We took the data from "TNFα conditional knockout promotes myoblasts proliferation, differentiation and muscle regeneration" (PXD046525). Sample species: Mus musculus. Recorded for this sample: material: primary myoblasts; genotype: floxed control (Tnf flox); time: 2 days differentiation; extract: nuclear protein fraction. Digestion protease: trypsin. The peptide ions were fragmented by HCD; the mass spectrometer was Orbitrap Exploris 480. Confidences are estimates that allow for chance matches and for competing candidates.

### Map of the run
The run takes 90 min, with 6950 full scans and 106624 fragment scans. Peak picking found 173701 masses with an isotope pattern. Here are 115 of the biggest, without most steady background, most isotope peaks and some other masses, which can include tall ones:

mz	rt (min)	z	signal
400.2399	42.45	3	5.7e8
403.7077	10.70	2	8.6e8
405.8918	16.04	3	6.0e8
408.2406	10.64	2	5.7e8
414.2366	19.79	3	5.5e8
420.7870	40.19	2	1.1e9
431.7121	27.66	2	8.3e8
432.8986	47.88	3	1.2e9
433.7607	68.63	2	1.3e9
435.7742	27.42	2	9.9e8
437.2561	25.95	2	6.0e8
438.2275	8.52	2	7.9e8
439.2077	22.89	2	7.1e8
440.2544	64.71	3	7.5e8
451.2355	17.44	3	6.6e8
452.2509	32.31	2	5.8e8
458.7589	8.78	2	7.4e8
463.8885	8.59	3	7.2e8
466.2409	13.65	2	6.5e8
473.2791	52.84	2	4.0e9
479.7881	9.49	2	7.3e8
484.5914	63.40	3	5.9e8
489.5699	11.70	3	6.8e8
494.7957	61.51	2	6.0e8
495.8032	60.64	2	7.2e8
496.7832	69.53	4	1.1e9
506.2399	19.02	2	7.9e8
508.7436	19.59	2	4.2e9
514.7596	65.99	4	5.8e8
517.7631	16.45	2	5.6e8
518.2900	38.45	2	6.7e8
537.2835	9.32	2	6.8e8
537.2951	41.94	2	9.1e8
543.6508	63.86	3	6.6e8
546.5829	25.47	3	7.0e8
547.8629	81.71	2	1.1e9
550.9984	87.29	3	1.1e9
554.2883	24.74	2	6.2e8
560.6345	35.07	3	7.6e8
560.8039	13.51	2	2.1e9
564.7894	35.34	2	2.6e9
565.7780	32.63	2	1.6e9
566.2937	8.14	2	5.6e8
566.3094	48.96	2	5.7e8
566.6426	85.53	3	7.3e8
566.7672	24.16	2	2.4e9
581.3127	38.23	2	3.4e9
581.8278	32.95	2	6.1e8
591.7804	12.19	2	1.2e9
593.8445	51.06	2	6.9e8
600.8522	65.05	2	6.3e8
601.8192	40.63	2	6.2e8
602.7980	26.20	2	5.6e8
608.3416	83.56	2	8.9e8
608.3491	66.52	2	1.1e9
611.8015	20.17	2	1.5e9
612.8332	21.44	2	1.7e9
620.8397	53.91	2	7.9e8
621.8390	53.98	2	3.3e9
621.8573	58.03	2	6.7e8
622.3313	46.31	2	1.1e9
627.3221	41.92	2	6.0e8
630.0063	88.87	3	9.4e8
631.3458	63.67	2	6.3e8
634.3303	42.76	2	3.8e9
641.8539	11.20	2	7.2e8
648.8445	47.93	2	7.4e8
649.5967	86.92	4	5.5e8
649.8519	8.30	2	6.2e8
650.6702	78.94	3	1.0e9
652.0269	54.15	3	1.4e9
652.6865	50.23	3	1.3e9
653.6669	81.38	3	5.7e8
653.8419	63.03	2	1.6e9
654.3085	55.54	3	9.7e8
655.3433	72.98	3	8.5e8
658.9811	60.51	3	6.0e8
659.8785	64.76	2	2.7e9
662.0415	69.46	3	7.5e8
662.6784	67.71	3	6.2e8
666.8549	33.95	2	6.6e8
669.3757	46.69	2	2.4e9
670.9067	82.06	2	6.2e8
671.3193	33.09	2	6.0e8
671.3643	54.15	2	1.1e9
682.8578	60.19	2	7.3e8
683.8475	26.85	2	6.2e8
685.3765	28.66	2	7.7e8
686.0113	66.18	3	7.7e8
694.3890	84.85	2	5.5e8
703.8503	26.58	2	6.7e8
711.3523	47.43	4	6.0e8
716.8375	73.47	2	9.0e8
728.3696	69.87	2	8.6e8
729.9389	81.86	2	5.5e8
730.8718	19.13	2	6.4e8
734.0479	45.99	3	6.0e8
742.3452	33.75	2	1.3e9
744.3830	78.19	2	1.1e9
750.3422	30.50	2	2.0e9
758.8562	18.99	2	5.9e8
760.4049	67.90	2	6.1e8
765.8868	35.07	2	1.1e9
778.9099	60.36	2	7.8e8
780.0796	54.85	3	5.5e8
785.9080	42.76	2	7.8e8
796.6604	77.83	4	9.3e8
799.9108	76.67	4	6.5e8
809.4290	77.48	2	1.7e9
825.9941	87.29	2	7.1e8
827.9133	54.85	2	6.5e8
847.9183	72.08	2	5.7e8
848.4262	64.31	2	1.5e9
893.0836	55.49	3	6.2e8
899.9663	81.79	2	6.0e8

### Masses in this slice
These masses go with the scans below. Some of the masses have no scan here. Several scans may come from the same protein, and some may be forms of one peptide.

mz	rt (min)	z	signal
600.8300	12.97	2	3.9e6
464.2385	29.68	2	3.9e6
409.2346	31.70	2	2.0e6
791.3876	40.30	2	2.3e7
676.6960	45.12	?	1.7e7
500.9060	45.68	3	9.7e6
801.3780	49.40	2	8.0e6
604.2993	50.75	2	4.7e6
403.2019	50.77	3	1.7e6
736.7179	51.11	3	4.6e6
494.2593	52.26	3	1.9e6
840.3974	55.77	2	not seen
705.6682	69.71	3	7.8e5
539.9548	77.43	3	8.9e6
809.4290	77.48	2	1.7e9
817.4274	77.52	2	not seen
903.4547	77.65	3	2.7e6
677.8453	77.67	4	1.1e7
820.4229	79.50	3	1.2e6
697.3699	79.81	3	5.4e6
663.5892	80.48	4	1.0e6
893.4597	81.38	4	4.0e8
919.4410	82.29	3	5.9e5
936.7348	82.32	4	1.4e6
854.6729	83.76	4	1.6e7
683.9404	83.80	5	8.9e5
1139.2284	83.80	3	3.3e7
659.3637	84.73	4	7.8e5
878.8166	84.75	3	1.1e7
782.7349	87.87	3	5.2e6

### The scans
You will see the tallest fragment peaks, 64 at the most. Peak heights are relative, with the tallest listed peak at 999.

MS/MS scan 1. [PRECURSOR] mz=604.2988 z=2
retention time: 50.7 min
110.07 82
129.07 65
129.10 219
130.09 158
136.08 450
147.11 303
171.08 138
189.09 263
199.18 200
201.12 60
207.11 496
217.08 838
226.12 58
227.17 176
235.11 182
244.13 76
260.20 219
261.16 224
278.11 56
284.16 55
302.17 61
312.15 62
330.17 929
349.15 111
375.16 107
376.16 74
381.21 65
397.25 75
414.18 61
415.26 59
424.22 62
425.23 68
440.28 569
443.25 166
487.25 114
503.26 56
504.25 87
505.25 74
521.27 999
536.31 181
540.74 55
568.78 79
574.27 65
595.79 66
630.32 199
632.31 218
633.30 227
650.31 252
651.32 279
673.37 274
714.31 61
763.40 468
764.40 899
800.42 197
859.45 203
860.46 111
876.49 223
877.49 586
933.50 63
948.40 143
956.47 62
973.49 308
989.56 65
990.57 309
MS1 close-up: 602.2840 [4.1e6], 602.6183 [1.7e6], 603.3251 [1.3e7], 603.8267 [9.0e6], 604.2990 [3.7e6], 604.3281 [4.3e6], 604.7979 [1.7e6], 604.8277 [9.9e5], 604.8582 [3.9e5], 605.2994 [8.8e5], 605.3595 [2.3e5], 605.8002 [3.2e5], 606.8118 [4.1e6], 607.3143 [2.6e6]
Interpreted peaks: 110.07 Imm-H, 129.10 y1-H2O, 130.09 y1-NH3, 136.08 Imm-Y, 147.11 y1, 207.11 a2, 235.11 b2, 260.20 y2, 349.15 b3, 414.18 int HFE, 487.25 y7(2+), 536.31 y4, 568.78 y8(2+), 595.79 parent-NH3(2+), 673.37 y5, 859.45 y6, 948.40 b7, 956.47 y7-NH3, 973.49 y7
Putative peptide: AYNWHFELK
Confidence: confident

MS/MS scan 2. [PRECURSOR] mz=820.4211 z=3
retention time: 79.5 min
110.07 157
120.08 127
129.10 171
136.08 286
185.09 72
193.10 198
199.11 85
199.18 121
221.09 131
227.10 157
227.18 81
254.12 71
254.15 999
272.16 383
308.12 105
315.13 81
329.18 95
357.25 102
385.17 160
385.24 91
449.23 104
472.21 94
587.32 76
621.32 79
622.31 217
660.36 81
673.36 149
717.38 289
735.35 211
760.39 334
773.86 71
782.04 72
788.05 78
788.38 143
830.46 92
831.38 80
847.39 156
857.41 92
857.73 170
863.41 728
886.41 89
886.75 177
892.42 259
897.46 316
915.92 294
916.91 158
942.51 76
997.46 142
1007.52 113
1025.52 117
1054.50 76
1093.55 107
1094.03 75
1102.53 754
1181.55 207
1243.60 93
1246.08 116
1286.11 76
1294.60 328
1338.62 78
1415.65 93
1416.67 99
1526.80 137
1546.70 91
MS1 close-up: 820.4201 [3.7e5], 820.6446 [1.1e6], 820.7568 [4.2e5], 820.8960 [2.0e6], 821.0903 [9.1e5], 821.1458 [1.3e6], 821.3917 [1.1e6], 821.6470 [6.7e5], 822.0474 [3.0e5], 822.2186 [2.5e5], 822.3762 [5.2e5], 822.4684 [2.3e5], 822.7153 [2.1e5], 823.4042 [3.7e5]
Interpreted peaks: 129.10 y1-H2O, 315.13 b4-H2O, 660.36 y6, 717.38 y7, 830.46 y8, 1007.52 y18(2+), 1526.80 y14
Putative peptide: SSTGLMDIKPVGWEQIGGLEDVK
Confidence: tentative
Probably co-isolated: GTLIGYSPEGTPLYHFMGDAFQHSSQSVPR (4+, m/z 820.65): 272.16 b3, 385.24 b4, 673.36 y6, 760.39 y7, 897.46 y8, 1025.52 y9, 1546.70 y14

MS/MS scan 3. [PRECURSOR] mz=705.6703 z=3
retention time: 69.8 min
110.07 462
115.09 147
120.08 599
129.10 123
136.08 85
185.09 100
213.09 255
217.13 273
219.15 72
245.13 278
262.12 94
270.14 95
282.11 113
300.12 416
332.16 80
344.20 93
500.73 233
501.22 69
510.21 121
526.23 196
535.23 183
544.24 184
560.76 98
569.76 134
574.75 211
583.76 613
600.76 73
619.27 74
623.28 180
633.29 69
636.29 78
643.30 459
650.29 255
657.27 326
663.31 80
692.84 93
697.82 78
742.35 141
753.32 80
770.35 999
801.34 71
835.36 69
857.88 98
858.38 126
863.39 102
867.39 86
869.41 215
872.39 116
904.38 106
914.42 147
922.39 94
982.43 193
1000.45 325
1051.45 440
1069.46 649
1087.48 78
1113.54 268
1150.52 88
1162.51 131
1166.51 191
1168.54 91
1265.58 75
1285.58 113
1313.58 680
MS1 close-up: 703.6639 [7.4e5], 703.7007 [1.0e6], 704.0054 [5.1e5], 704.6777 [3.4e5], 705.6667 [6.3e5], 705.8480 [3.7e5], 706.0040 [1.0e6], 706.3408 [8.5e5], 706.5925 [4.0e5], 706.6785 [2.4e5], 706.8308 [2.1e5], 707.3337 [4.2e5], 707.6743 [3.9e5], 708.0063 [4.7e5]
Interpreted peaks: 129.10 y1-H2O, 270.14 b3-H2O, 801.34 y13(2+), 857.88 y14(2+), 858.38 y14(2+)+i, 914.42 y15(2+)
Putative peptide: SSILLDVKPWDDETDMTK, carrying a sodium ion in place of a proton (+21.982 Da) at an undetermined site
Confidence: tentative

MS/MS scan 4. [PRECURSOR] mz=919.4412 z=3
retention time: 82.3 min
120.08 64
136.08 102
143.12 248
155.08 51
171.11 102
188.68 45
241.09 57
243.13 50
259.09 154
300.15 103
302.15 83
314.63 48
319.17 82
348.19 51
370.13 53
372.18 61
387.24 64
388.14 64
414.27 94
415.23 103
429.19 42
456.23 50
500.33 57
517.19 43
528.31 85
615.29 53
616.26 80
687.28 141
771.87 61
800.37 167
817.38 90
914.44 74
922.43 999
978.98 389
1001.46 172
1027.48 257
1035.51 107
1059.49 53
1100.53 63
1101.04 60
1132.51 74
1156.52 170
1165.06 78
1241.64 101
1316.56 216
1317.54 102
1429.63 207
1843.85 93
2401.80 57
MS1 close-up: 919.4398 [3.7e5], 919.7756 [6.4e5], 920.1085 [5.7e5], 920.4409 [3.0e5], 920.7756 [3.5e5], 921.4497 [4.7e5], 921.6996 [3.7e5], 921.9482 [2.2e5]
Interpreted peaks: 120.08 Imm-F, 143.12 a2, 155.08 int PG, 171.11 b2, 243.13 int IE, 259.09 int EE, 300.15 b3, 302.15 y3-NH3, 319.17 y3, 372.18 int IEE, 388.14 int EEE, 415.23 int LPGF, 429.19 b4, 456.23 y4, 616.26 y5, 687.28 b6, 771.87 y13(2+), 800.37 b7, 922.43 y16(2+), 978.98 y17(2+), 1027.48 y9, 1035.51 y18(2+), 1156.52 y10, 1316.56 y11, 1429.63 y12, 1843.85 y16
Putative peptide: GIEEEEILPGFILC(cam)EPSNLC(cam)HSGR
Confidence: confident

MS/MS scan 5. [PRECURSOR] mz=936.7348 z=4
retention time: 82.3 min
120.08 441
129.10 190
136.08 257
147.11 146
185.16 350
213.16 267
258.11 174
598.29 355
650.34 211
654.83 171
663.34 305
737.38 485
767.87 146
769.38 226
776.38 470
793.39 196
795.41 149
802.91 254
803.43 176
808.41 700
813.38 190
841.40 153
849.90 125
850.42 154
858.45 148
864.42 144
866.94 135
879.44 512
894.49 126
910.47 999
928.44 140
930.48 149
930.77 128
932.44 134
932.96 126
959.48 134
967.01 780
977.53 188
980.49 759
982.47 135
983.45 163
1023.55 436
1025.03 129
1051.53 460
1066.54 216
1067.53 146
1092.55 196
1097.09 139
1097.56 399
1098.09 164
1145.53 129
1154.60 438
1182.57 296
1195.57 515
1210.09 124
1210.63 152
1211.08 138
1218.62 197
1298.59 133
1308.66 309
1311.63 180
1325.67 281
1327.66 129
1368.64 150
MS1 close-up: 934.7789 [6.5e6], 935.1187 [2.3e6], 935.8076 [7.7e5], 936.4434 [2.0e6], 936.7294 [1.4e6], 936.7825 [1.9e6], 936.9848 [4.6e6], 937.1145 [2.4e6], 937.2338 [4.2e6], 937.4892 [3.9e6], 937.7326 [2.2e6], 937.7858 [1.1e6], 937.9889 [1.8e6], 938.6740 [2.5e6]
Interpreted peaks: 120.08 Imm-F, 129.10 y1-H2O, 147.11 y1, 185.16 a2, 213.16 b2, 258.11 int QE, 598.29 b10(2+), 654.83 b11(2+), 767.87 b13-NH3(2+), 776.38 b13(2+), 802.91 y14(2+), 841.40 b14-NH3(2+), 849.90 b14(2+), 858.45 y15-NH3(2+), 866.94 y15(2+), 910.47 y16(2+), 967.01 y17(2+), 1023.55 y18(2+), 1066.54 b9, 1067.53 y27(3+), 1097.09 y19(2+), 1154.60 y20(2+), 1195.57 b10, 1218.62 y21(2+), 1308.66 b11
Putative peptide: VIMLSHQEQELQDFLLSQMSQHQVHAVQQLAK
Confidence: fairly confident
Probably co-isolated: EKLC(cam)YVALDFEQEMATAASSSSLEK (3+, m/z 936.44): 650.34 y6, 793.39 b6, 808.41 y8, 864.42 b7, 879.44 y9, 980.49 y10, 1051.53 y11, 1092.55 b9, 1182.57 y12, 1368.64 b11

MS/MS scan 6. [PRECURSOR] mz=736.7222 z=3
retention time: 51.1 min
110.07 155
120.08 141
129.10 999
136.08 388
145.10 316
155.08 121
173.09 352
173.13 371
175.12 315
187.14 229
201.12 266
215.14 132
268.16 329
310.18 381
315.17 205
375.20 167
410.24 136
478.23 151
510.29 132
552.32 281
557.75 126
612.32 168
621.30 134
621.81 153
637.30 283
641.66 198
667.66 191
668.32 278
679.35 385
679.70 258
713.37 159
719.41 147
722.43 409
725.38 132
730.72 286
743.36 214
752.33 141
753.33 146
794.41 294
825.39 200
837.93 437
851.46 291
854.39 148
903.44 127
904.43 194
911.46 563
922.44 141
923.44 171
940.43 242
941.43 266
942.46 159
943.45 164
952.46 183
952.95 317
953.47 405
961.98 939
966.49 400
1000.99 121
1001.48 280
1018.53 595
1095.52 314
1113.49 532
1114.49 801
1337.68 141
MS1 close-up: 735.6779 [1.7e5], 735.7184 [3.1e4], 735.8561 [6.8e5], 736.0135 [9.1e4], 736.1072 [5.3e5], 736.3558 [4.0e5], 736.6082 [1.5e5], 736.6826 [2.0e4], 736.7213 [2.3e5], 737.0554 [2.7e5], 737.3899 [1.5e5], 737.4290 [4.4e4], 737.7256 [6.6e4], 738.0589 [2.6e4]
Interpreted peaks: 110.07 Imm-H, 120.08 Imm-F, 136.08 Imm-Y, 145.10 a2, 155.08 b2-H2O, 173.09 b2, 175.12 y1, 187.14 int TL-CO, 215.14 int TL, 268.16 b3-H2O, 552.32 y4, 612.32 y10(2+), 641.66 y16(3+), 679.35 b12(2+), 722.43 y6, 730.72 parent-H2O(3+), 794.41 y13(2+), 837.93 y14(2+), 851.46 y7, 911.46 y15(2+), 952.46 b17-NH3(2+), 953.47 y16-NH3(2+), 961.98 y16(2+), 966.49 y8, 1018.53 y17(2+), 1095.52 y9, 1337.68 y11
Putative peptide: ATLTFSHLNKEDEGLYTIR
Confidence: fairly confident

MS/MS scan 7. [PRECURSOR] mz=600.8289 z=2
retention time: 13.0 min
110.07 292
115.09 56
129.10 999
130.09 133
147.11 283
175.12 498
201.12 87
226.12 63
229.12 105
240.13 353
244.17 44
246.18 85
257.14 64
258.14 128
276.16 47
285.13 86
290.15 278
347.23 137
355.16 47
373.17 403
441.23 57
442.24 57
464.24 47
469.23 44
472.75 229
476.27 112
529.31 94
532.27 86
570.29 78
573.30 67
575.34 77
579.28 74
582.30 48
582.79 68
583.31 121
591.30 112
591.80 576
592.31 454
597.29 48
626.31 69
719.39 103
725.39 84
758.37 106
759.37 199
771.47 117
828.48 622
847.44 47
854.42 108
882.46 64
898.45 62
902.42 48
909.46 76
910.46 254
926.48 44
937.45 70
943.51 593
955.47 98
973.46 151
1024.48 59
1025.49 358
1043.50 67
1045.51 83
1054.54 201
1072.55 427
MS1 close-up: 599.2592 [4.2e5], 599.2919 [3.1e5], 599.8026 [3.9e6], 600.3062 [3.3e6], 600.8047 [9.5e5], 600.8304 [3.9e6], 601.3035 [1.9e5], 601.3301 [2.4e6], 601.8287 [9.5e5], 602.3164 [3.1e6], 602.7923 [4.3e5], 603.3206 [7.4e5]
Interpreted peaks: 129.10 y1-H2O, 130.09 y1-NH3, 147.11 y1, 201.12 int TV, 229.12 int VE, 240.13 b2-H2O, 246.18 y2, 258.14 b2, 347.23 y3, 355.16 b3-H2O, 373.17 b3, 469.23 b9-H2O(2+), 476.27 y4, 575.34 y5, 626.31 b6, 725.39 b7, 771.47 y7, 828.48 y8, 854.42 b8, 926.48 y9-NH3, 943.51 y9, 955.47 b9, 1054.54 b10, 1072.55 y10
Putative peptide: KEN(deam)GPVVETVK
Confidence: confident

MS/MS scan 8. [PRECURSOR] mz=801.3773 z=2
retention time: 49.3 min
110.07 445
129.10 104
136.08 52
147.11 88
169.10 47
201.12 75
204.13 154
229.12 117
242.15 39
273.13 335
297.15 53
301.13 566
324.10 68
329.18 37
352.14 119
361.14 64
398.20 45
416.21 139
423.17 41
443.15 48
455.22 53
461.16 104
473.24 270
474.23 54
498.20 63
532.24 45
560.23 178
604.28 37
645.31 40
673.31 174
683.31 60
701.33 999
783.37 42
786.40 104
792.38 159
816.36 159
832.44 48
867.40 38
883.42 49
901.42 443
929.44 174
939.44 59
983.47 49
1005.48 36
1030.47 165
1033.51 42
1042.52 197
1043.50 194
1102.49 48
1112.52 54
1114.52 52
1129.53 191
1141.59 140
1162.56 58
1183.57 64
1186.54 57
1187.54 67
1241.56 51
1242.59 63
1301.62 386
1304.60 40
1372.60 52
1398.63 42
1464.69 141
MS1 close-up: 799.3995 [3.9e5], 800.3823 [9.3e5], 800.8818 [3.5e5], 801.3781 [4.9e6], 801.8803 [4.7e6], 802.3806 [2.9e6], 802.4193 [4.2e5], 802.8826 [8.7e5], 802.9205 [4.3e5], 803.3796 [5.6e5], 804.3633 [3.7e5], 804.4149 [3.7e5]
Interpreted peaks: 110.07 Imm-H, 129.10 y1-H2O, 136.08 Imm-Y, 147.11 y1, 201.12 int LD-CO, 204.13 y2, 229.12 int LD, 273.13 a2, 301.13 b2, 324.10 int YC(cam), 398.20 y4-H2O, 416.21 y4, 423.17 int YC(cam)V, 443.15 b3-H2O, 455.22 y5-H2O, 461.16 b3, 473.24 y5, 498.20 int PMGPD, 532.24 a4, 560.23 b4, 604.28 y6, 673.31 b5, 701.33 y7, 786.40 b6, 792.38 parent-H2O(2+), 816.36 y8, 883.42 b7-H2O, 901.42 b7, 929.44 y9, 1042.52 y10, 1141.59 y11, 1186.54 b10, 1187.54 b10+i, 1301.62 y12, 1398.63 b12, 1464.69 y13
Putative peptide: HYC(cam)VILDPMGPDGK
Confidence: confident

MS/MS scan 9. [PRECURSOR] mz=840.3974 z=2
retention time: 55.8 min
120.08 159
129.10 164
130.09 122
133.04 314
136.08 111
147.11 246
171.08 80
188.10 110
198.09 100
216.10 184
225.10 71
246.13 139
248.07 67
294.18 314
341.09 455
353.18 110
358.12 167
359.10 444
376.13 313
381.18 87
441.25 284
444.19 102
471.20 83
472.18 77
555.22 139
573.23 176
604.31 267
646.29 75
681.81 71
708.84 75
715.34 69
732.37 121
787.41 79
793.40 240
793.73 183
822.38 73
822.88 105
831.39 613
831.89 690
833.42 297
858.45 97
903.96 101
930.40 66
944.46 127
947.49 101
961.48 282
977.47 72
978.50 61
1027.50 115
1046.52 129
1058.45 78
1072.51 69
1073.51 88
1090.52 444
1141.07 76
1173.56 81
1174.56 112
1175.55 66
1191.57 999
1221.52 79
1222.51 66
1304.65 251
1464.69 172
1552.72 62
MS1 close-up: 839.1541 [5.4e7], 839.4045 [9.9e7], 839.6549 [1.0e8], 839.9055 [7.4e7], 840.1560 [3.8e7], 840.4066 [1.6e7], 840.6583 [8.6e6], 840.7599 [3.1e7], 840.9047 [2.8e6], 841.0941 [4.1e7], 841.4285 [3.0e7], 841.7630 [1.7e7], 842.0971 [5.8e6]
Interpreted peaks: 120.08 Imm-F, 129.10 y1-H2O, 130.09 y1-NH3, 133.04 Imm-C(cam), 136.08 Imm-Y, 147.11 y1, 188.10 a2, 198.09 b2-H2O, 216.10 b2, 248.07 int SC(cam), 294.18 y2, 358.12 b3-H2O, 359.10 b3-NH3, 376.13 b3, 441.25 y3, 471.20 b4-H2O, 573.23 b5-NH3, 604.31 y4, 715.34 y5-NH3, 732.37 y5, 831.39 parent-H2O(2+), 831.89 parent-H2O(2+)+i, 833.42 y6, 930.40 b8-H2O, 944.46 y7-NH3, 961.48 y7, 1058.45 b9-H2O, 1072.51 y8-H2O, 1073.51 y8-H2O+i, 1090.52 y8, 1173.56 y9-H2O, 1174.56 y9-H2O+i, 1191.57 y9, 1221.52 b10-H2O, 1222.51 b10-NH3, 1304.65 y10, 1464.69 y11
Putative peptide: QSC(cam)ITEQTQYFFK
Confidence: fairly confident

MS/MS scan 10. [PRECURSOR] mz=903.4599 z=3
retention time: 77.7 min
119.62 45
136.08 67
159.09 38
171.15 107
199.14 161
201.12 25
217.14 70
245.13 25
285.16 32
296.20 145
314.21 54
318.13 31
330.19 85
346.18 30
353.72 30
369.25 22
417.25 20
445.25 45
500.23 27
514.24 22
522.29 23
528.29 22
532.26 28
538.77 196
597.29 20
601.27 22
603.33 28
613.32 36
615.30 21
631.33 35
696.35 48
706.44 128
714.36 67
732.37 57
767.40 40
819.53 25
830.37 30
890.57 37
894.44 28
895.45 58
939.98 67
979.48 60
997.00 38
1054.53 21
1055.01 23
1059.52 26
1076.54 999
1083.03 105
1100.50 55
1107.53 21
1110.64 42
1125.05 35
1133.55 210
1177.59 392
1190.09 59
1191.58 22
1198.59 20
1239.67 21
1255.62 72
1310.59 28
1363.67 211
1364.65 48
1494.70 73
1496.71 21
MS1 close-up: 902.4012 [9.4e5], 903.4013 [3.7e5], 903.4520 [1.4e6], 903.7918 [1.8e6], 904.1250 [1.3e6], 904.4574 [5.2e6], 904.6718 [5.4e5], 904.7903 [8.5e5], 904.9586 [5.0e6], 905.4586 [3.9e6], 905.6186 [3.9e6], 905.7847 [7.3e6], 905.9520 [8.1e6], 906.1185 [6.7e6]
Interpreted peaks: 171.15 a2, 199.14 b2, 330.19 b3, 346.18 int MIT, 445.25 int VMIT, 522.29 y4, 895.45 b17-H2O(2+), 939.98 y16(2+), 997.00 y17(2+), 1054.53 y18(2+), 1083.03 y19(2+), 1125.05 y20-NH3(2+), 1133.55 y20(2+), 1190.09 y21(2+), 1255.62 y22(2+)
Putative peptide: VVMITGDNPLTAC(cam)HVAQELHFIDK
Confidence: fairly confident

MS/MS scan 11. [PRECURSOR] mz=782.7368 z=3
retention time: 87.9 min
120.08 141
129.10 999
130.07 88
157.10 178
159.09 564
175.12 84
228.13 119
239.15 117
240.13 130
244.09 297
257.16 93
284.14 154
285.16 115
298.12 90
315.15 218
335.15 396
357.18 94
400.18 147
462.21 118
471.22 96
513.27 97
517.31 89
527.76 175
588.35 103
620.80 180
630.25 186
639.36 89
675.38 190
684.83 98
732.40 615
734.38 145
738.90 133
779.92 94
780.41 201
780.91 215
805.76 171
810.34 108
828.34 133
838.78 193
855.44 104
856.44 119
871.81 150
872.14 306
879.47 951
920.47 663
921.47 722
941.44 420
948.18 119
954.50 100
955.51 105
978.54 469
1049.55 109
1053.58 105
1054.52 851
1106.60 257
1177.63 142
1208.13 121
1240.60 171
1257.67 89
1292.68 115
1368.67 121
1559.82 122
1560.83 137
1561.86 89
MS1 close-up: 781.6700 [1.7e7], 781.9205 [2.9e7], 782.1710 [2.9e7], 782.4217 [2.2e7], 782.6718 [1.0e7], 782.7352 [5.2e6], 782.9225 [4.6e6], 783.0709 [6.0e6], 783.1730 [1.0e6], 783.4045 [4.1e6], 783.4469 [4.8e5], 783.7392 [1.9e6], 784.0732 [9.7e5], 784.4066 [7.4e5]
Interpreted peaks: 120.08 Imm-F, 159.09 Imm-W, 175.12 y1, 228.13 int QV, 315.15 int WQ, 462.21 b8-H2O(2+), 471.22 b8(2+), 517.31 y5, 527.76 b9(2+), 588.35 y6, 620.80 b10(2+), 630.25 b5, 675.38 y7, 684.83 b11(2+), 732.40 y8, 734.38 b12(2+), 810.34 b7-H2O, 828.34 b7, 879.47 y9, 941.44 b8, 978.54 y10, 1054.52 b9, 1106.60 y11, 1240.60 b10, 1292.68 y12, 1368.67 b11
Putative peptide: NRDEDPTLLWQVFGSATGLAR
Confidence: confident

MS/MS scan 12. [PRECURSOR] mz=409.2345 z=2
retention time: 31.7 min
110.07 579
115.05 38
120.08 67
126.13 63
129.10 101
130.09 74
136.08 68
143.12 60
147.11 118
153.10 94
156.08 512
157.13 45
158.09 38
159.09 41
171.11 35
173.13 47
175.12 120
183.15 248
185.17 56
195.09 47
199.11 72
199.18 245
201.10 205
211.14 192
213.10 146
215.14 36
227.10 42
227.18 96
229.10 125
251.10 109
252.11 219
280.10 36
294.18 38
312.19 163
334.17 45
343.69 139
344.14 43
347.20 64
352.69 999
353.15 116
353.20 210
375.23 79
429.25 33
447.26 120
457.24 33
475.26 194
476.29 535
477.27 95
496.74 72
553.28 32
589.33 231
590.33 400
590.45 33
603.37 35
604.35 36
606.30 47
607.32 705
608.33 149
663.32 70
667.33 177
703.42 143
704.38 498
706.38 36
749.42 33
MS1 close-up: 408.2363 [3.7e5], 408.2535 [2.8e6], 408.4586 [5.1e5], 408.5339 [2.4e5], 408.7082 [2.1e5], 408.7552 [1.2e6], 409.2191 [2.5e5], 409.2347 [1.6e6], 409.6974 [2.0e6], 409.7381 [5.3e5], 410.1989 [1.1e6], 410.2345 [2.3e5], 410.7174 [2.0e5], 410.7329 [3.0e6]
Interpreted peaks: 158.09 y1-NH3, 175.12 y1, 183.15 a2, 211.14 b2, 343.69 y6-H2O(2+), 352.69 y6(2+), 375.23 y3, 476.29 y4, 607.32 y5, 704.38 y6
Putative peptide: LPMTLSR
Confidence: confident

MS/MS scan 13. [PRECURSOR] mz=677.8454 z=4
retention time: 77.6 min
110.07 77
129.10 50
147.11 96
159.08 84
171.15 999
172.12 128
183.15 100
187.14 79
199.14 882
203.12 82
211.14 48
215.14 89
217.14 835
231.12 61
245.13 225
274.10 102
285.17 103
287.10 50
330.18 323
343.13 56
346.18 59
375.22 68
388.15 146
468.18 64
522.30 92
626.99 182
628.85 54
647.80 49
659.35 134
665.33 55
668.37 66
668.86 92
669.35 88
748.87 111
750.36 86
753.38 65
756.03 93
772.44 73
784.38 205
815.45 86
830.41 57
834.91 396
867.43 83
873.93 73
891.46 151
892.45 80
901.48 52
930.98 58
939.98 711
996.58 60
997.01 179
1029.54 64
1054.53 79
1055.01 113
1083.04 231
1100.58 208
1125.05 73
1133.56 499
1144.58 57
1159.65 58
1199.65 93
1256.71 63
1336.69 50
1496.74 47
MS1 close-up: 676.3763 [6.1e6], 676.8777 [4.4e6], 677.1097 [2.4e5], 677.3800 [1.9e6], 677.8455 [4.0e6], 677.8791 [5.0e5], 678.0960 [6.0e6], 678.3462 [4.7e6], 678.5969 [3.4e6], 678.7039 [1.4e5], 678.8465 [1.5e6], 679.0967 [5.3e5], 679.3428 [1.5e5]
Same neutral mass as scan 10, in a different charge state and at about the same time. The peaks in common include scan 10's b2, b3, y4, y16(2+), y17(2+), y18(2+), y19(2+) and y20(2+).
Interpreted peaks: 110.07 Imm-H, 129.10 y1-H2O, 147.11 y1, 159.08 int TG, 171.15 a2, 183.15 int PL-CO, 187.14 int IT-CO, 199.14 b2, 203.12 int VM-CO, 211.14 int PL, 215.14 int IT, 217.14 int MI-CO, 231.12 int VM, 245.13 int MI, 274.10 int TGD, 287.10 int GDN, 330.18 b3, 346.18 int MIT, 375.22 y3, 388.15 int TGDN, 522.30 y4, 626.99 y16(3+), 659.35 y5, 668.86 y11(2+), 748.87 y12(2+), 756.03 y20(3+), 772.44 y6, 784.38 y13(2+), 830.41 b8, 834.91 y14(2+), 891.46 y15(2+), 901.48 y7, 930.98 y16-H2O(2+), 939.98 y16(2+), 997.01 y17(2+), 1029.54 y8, 1054.53 y18(2+), 1083.04 y19(2+), 1100.58 y9, 1125.05 y20-NH3(2+), 1133.56 y20(2+), 1199.65 y10, 1336.69 y11, 1496.74 y12
Putative peptide: VVMITGDNPLTAC(cam)HVAQELHFIDK
Confidence: confident

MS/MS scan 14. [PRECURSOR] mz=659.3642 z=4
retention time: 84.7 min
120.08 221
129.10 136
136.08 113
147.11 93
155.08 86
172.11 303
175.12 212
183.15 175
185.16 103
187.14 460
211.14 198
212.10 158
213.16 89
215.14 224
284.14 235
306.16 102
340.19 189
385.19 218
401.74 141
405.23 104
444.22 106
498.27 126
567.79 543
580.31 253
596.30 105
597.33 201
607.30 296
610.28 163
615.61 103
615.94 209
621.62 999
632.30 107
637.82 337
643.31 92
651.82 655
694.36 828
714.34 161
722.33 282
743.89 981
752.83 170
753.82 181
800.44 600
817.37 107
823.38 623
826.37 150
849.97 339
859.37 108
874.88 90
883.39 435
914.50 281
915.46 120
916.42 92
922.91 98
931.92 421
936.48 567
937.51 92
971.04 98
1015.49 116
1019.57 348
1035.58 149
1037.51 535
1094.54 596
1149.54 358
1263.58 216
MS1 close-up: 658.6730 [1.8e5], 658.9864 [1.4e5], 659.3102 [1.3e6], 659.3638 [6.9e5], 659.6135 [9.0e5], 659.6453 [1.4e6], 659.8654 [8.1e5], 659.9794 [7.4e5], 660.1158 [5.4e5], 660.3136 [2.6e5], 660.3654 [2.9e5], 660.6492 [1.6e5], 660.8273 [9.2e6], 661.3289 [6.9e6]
Interpreted peaks: 120.08 Imm-F, 175.12 y1, 187.14 a2, 215.14 b2, 340.19 int PLE, 401.74 y6(2+), 580.31 y9(2+), 597.33 b6, 637.82 y10(2+), 694.36 y11(2+), 743.89 y12(2+), 800.44 y13(2+), 849.97 y14(2+), 914.50 y15(2+), 971.04 y16(2+), 1019.57 y17(2+), 1035.58 b10
Putative peptide: TLEGPVPLEVIVIDQNDNRPIFR
Confidence: confident

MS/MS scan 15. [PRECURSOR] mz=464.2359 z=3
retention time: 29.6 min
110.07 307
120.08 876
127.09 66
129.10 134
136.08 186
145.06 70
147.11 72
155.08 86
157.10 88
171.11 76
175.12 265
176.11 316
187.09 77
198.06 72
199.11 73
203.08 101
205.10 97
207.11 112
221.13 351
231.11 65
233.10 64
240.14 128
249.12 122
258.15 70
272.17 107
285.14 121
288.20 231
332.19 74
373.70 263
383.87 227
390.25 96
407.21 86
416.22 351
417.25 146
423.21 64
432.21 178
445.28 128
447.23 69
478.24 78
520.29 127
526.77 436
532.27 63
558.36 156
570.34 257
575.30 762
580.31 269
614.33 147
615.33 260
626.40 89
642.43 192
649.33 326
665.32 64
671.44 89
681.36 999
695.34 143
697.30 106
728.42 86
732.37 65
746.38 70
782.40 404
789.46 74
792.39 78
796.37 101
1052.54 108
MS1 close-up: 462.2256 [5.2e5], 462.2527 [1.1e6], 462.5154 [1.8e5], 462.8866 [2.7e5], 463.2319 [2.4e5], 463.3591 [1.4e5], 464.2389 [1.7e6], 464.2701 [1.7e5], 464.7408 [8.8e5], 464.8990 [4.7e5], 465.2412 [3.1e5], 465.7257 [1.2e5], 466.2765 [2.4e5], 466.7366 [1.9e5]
Interpreted peaks: 110.07 Imm-H, 145.06 b2, 175.12 y1, 288.20 y2, 383.87 y10(3+), 416.22 y11(3+), 478.24 y8(2+), 526.77 y9(2+), 575.30 y10(2+), 1052.54 y9
Putative peptide: SGPPPADLC(cam)HALR
Confidence: confident

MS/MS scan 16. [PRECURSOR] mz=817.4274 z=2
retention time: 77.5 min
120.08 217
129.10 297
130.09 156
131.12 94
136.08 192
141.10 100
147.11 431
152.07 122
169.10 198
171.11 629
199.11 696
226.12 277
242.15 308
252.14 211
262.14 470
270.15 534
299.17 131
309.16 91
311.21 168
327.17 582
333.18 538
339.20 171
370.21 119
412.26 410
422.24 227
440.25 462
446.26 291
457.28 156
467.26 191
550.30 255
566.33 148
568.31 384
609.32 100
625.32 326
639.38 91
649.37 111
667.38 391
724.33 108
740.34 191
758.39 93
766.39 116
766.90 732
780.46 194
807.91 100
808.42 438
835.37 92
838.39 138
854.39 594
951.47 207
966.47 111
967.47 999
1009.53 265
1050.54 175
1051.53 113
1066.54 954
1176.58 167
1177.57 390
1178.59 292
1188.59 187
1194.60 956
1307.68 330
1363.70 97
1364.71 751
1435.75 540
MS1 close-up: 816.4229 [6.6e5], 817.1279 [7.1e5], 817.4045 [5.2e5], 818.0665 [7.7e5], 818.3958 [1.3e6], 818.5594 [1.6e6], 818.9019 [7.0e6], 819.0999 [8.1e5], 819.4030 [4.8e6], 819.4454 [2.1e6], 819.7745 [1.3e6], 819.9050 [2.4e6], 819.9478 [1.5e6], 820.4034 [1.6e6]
Interpreted peaks: none
Putative peptide: unidentified

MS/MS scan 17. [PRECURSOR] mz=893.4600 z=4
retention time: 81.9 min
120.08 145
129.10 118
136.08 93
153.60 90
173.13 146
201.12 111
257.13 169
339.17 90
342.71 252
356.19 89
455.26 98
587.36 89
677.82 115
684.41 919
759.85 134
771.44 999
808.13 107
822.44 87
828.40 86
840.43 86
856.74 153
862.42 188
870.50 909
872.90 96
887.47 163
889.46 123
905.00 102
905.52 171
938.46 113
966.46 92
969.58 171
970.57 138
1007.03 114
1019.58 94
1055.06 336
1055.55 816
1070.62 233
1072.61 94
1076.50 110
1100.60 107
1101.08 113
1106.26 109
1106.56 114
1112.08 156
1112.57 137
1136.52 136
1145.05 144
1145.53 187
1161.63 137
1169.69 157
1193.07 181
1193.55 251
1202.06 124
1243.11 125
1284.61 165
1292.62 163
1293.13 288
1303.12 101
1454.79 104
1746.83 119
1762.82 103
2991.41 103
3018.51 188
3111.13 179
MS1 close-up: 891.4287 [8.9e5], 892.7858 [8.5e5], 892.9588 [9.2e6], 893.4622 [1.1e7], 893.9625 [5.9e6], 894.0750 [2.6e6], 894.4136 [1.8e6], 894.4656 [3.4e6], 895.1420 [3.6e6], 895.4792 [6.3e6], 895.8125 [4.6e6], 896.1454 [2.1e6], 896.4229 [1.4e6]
Interpreted peaks: 120.08 Imm-F, 136.08 Imm-Y, 173.13 int VT-CO, 201.12 int VT, 257.13 b2, 342.71 y6(2+), 677.82 b12-NH3(2+), 684.41 y6, 771.44 y7, 870.50 y8, 872.90 b15-H2O(2+), 905.00 y17(2+), 969.58 y9, 1070.62 y10, 1076.50 b10-NH3, 1100.60 y20(2+), 1136.52 b20-NH3(2+), 1145.05 b20(2+), 1169.69 y11, 1193.07 b21-NH3(2+), 1292.62 b23-H2O(2+), 1293.13 b23-NH3(2+), 1454.79 y14, 1762.82 b15
Putative peptide: QQTPDKPSPNMFYIDPEKGDIVTVVSPALLDR
Confidence: fairly confident

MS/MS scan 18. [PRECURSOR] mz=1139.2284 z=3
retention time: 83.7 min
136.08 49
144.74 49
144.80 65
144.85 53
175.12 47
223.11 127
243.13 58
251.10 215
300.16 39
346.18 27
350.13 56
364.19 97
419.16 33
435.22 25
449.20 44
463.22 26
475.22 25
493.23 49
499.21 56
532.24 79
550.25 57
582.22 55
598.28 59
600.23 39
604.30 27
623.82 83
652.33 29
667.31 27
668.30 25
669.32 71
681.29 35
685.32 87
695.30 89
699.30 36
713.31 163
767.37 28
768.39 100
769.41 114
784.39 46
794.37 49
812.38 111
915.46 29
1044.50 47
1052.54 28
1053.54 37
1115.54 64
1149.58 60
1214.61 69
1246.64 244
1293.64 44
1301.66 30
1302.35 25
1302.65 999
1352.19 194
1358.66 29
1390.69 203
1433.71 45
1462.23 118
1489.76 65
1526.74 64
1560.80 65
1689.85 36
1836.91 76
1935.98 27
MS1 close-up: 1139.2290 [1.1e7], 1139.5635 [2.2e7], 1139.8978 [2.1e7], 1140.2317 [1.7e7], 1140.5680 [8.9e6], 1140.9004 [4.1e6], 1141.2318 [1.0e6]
Interpreted peaks: 136.08 Imm-Y, 175.12 y1, 223.11 a2, 243.13 int IE, 251.10 b2, 300.16 int IEG, 346.18 b3-H2O, 350.13 int EGY, 364.19 b3, 449.20 int EGYV, 463.22 int YIEG, 475.22 b4-H2O, 493.23 b4, 499.21 int PSQAD, 532.24 b5-H2O, 550.25 b5, 598.28 int PSQADV, 623.82 y11(2+), 652.33 y12(2+), 685.32 a6, 695.30 b6-H2O, 713.31 b6, 769.41 y6, 784.39 a7, 794.37 b7-H2O, 812.38 b7, 1052.54 y9, 1053.54 y20(2+), 1149.58 y10, 1246.64 y11, 1293.64 y25-H2O(2+), 1302.65 y25(2+), 1352.19 y26(2+), 1390.69 y13, 1433.71 y27(2+), 1462.23 y28(2+), 1489.76 y14, 1526.74 y29(2+), 1560.80 y15, 1689.85 y16, 1836.91 y17, 1935.98 y18
Putative peptide: SYIEGYVPSQADVAVFEAVSGPPPADLC(cam)HALR
Confidence: confident

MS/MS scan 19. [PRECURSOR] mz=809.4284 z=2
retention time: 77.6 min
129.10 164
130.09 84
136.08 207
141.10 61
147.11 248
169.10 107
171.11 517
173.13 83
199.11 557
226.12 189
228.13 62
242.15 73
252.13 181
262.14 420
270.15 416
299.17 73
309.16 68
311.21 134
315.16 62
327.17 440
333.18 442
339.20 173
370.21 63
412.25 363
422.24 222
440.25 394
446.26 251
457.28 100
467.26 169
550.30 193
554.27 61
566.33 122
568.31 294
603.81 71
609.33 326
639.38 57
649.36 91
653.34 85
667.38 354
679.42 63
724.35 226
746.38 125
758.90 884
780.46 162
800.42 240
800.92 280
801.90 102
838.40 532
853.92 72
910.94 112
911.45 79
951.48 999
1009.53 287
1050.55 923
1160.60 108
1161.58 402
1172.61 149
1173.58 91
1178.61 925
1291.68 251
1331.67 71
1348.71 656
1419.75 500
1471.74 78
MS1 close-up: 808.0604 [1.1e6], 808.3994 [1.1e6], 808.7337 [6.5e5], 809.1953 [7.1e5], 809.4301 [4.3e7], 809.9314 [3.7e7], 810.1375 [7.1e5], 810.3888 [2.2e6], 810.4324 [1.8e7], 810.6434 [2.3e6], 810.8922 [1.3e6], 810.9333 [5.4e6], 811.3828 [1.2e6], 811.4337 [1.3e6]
Interpreted peaks: 129.10 y1-H2O, 130.09 y1-NH3, 136.08 Imm-Y, 141.10 int PA-CO, 147.11 y1, 169.10 int PA, 171.11 a2, 199.11 b2, 226.12 int PAG, 228.13 int QV, 242.15 a3, 252.13 b3-H2O, 262.14 y2, 270.15 b3, 299.17 a4, 309.16 b4-H2O, 315.16 y3-H2O, 327.17 b4, 333.18 y3, 339.20 int PAGL, 370.21 int AGLQ, 412.25 a5, 422.24 b5-H2O, 440.25 b5, 446.26 y4, 467.26 int PAGLQ, 550.30 b6-H2O, 566.33 int PAGLQV, 568.31 b6, 609.33 y5, 639.38 a7, 649.36 b7-H2O, 667.38 b7, 724.35 y6, 758.90 y14(2+), 780.46 b8, 800.42 parent-H2O(2+), 800.92 parent-NH3(2+), 838.40 y7, 951.48 y8, 1009.53 b10, 1050.55 y9, 1160.60 y10-H2O, 1161.58 y10-NH3, 1178.61 y10, 1291.68 y11, 1348.71 y12, 1419.75 y13, 1471.74 b14
Putative peptide: TPAGLQVLNDYLADK
Confidence: confident

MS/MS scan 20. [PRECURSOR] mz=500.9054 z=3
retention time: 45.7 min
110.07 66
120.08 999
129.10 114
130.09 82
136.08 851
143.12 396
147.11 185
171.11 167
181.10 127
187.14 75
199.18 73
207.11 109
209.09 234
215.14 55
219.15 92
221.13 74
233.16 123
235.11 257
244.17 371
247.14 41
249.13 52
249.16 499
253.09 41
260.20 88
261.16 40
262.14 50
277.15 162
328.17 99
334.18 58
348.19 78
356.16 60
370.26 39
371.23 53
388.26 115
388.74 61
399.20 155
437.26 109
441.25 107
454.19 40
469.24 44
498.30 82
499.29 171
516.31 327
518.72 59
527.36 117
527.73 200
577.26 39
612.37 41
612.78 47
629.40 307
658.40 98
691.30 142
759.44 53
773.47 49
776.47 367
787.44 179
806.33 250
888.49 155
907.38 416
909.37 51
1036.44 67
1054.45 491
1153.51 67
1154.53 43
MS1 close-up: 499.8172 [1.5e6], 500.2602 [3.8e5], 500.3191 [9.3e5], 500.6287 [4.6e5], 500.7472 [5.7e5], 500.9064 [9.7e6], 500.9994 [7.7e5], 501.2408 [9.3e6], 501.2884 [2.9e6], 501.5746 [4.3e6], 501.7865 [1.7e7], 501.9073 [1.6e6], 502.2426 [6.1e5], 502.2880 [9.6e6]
Interpreted peaks: 110.07 Imm-H, 120.08 Imm-F, 129.10 y1-H2O, 130.09 y1-NH3, 136.08 Imm-Y, 143.12 int AV-CO, 147.11 y1, 171.11 int AV, 207.11 int YA-CO, 219.15 int VF-CO, 221.13 int FT-CO, 235.11 int YA, 247.14 int VF, 249.13 int FT, 249.16 a2, 253.09 int HD, 262.14 y2, 277.15 b2, 334.18 int YAV, 348.19 b3, 399.20 y3, 454.19 y7(2+), 518.72 y8-H2O(2+), 527.73 y8(2+), 612.78 y10(2+), 691.30 y5, 806.33 y6, 907.38 y7, 1036.44 y8-H2O, 1054.45 y8, 1153.51 y9
Putative peptide: LYAVFTDYEHDK
Confidence: confident

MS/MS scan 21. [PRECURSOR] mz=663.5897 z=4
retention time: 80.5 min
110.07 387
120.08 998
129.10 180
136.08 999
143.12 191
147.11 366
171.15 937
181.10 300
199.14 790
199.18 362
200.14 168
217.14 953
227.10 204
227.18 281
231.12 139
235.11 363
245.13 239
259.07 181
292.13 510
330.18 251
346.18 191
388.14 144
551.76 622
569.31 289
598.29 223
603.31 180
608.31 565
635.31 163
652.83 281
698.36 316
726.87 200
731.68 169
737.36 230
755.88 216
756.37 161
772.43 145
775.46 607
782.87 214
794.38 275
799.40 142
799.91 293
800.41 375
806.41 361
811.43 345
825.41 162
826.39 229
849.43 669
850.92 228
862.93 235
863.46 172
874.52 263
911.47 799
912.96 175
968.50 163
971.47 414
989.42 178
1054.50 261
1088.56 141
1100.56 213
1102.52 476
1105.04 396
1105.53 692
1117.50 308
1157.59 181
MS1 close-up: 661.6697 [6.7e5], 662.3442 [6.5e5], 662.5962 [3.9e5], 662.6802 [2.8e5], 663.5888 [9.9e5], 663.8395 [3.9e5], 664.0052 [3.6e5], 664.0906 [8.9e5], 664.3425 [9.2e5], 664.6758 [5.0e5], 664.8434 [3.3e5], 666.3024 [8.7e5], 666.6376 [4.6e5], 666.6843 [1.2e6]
Compared with scan 13, the neutral mass is about 57.02 Da lighter. The peaks in common include that scan's b2, b3, y1, y6 and y9. Shifted by that mass, divided by the ion's charge: that scan's y13(2+) to 755.88, y14(2+) to 806.41, y15(2+) to 862.93, y16(2+) to 911.47, y17(2+) to 968.50.
Interpreted peaks: 110.07 Imm-H, 120.08 Imm-F, 129.10 y1-H2O, 147.11 y1, 171.15 a2, 199.14 b2, 330.18 b3, 346.18 int MIT, 388.14 int TGDN, 698.36 b7-H2O, 755.88 y13(2+), 772.43 y6, 806.41 y14(2+), 862.93 y15(2+), 911.47 y16(2+), 968.50 y17(2+), 1054.50 y19(2+), 1100.56 y9, 1105.04 y20(2+), 1105.53 y20(2+)+i
Putative peptide: VVMITGDNPLTACHVAQELHFIDK
Confidence: confident

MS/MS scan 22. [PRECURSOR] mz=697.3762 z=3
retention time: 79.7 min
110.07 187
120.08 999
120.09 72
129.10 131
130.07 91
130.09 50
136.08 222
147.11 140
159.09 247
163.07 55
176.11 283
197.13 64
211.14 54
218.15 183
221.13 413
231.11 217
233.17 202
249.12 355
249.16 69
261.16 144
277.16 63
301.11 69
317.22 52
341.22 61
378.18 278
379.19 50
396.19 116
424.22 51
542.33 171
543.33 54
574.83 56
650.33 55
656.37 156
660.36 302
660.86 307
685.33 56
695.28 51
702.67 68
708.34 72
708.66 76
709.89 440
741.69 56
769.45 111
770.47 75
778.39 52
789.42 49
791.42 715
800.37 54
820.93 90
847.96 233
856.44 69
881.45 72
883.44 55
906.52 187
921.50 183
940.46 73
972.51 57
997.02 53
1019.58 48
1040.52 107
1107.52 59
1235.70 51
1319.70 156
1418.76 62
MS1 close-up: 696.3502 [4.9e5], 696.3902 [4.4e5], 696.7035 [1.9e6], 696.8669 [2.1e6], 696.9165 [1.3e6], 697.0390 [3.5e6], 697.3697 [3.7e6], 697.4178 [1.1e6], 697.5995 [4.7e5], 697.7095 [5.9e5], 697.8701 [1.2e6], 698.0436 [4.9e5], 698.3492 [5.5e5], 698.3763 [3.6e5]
Interpreted peaks: 110.07 Imm-H, 120.08 Imm-F, 129.10 y1-H2O, 130.09 y1-NH3, 136.08 Imm-Y, 147.11 y1, 218.15 y2, 221.13 a2, 231.11 b2-H2O, 233.17 int FL-CO, 249.12 b2, 261.16 int FL, 277.16 int LY, 301.11 int GDQ, 317.22 y3, 378.18 b3-H2O, 396.19 b3, 424.22 int FLY, 542.33 y5, 656.37 y6, 660.36 y12(2+), 660.86 y12(2+)+i, 709.89 y13(2+), 769.45 y7, 791.42 y14(2+), 847.96 y15(2+), 906.52 y8, 921.50 y16(2+), 972.51 b17(2+), 1019.58 y9, 1319.70 y12, 1418.76 y13
Putative peptide: FTFLYVGDQLHLNPQVAK
Confidence: confident

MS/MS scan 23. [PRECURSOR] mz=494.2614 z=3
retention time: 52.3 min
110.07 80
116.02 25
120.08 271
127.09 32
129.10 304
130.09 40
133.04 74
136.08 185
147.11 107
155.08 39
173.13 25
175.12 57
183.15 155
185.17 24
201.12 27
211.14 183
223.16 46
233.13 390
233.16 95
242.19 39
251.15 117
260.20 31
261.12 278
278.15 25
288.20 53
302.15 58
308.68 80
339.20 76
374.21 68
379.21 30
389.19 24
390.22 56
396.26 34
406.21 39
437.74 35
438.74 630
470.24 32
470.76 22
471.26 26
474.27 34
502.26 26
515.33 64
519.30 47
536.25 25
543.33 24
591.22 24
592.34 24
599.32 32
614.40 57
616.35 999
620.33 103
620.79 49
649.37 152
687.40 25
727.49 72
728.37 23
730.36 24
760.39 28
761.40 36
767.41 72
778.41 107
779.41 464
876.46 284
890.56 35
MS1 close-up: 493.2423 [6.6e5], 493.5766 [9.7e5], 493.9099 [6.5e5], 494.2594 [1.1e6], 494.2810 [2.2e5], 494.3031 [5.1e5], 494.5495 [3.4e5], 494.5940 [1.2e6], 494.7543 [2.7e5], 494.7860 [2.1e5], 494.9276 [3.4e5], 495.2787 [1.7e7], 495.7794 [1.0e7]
Interpreted peaks: 120.08 Imm-F, 129.10 y1-H2O, 130.09 y1-NH3, 133.04 Imm-C(cam), 147.11 y1, 242.19 b2, 260.20 y2, 396.26 b4, 515.33 a5, 543.33 b5, 592.34 y5, 649.37 y6, 760.39 y7-H2O, 778.41 y7
Putative peptide: KIPGFC(cam)EGGFQIK
Confidence: fairly confident

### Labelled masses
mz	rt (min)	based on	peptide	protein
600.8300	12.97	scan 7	KEN(deam)GPVVETVK	Pnpt1
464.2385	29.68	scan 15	SGPPPADLC(cam)HALR	Eef1b
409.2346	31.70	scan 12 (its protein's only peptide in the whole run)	LPMTLSR	Prpf18 (rests on one peptide)
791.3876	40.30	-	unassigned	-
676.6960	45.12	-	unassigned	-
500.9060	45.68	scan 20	LYAVFTDYEHDK	Pnpt1
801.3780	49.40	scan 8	HYC(cam)VILDPMGPDGK	Mvp
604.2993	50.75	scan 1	AYNWHFELK	Mvp
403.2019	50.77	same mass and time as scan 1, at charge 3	AYNWHFELK	Mvp
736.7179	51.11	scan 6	ATLTFSHLNKEDEGLYTIR	Myom1
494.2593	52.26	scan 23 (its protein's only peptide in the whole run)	KIPGFC(cam)EGGFQIK	Serinc3 (rests on one peptide)
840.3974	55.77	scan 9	QSC(cam)ITEQTQYFFK	Cacna2d1
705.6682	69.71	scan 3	SSILLDVKPWDDETDMTK with a sodium ion in place of a proton (+21.982 Da) (unlocalised) (only a guess)	Eef1b, if the peptide is right
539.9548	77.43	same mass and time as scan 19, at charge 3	TPAGLQVLNDYLADK	Eef1b
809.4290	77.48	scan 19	TPAGLQVLNDYLADK	Eef1b
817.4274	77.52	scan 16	unassigned	-
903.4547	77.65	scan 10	VVMITGDNPLTAC(cam)HVAQELHFIDK	Atp13a1
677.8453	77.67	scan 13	VVMITGDNPLTAC(cam)HVAQELHFIDK	Atp13a1
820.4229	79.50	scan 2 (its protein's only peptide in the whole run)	SSTGLMDIKPVGWEQIGGLEDVK (uncertain)	Afg2b, if the peptide is right (rests on one peptide)
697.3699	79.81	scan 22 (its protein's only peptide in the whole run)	FTFLYVGDQLHLNPQVAK	Nsd2 (rests on one peptide)
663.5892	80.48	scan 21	VVMITGDNPLTACHVAQELHFIDK	Atp13a1
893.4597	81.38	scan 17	QQTPDKPSPNMFYIDPEKGDIVTVVSPALLDR	Cdh13
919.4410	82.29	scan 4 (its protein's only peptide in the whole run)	GIEEEEILPGFILC(cam)EPSNLC(cam)HSGR	Gspt2 (rests on one peptide)
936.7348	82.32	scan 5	VIMLSHQEQELQDFLLSQMSQHQVHAVQQLAK	Med17
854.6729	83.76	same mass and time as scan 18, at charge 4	SYIEGYVPSQADVAVFEAVSGPPPADLC(cam)HALR	Eef1b
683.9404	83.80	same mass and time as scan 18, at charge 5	SYIEGYVPSQADVAVFEAVSGPPPADLC(cam)HALR	Eef1b
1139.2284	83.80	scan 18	SYIEGYVPSQADVAVFEAVSGPPPADLC(cam)HALR	Eef1b
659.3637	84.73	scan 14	TLEGPVPLEVIVIDQNDNRPIFR	Cdh13
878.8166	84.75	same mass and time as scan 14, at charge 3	TLEGPVPLEVIVIDQNDNRPIFR	Cdh13
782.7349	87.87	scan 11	NRDEDPTLLWQVFGSATGLAR	Cacna2d1

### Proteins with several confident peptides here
- Scans 1 and 8: 2 peptides of Major vault protein (Mvp, Q9EQK5). These scans cover residues 280-293 and 542-550 of its 861 residues.
- Scans 7 and 20: 2 peptides of Polyribonucleotide nucleotidyltransferase 1, mitochondrial (Pnpt1, Q8K1R3). These scans cover residues 295-306 and 601-611 of its 783 residues.
- Scans 9 and 11: 2 peptides of Voltage-dependent calcium channel subunit alpha-2/delta-1 (Cacna2d1, O08532). These scans cover residues 196-216 and 972-984 of its 1103 residues.
- Scans 14 and 17: 2 peptides of Cadherin-13 (Cdh13, Q9WTR5). These scans cover residues 224-246 and 288-319 of its 714 residues.
- Scans 15, 18 and 19: 3 peptides of Elongation factor 1-beta (Eef1b, O70251). These scans cover residues 8-54 of its 225 residues. Scan 3 may belong here too.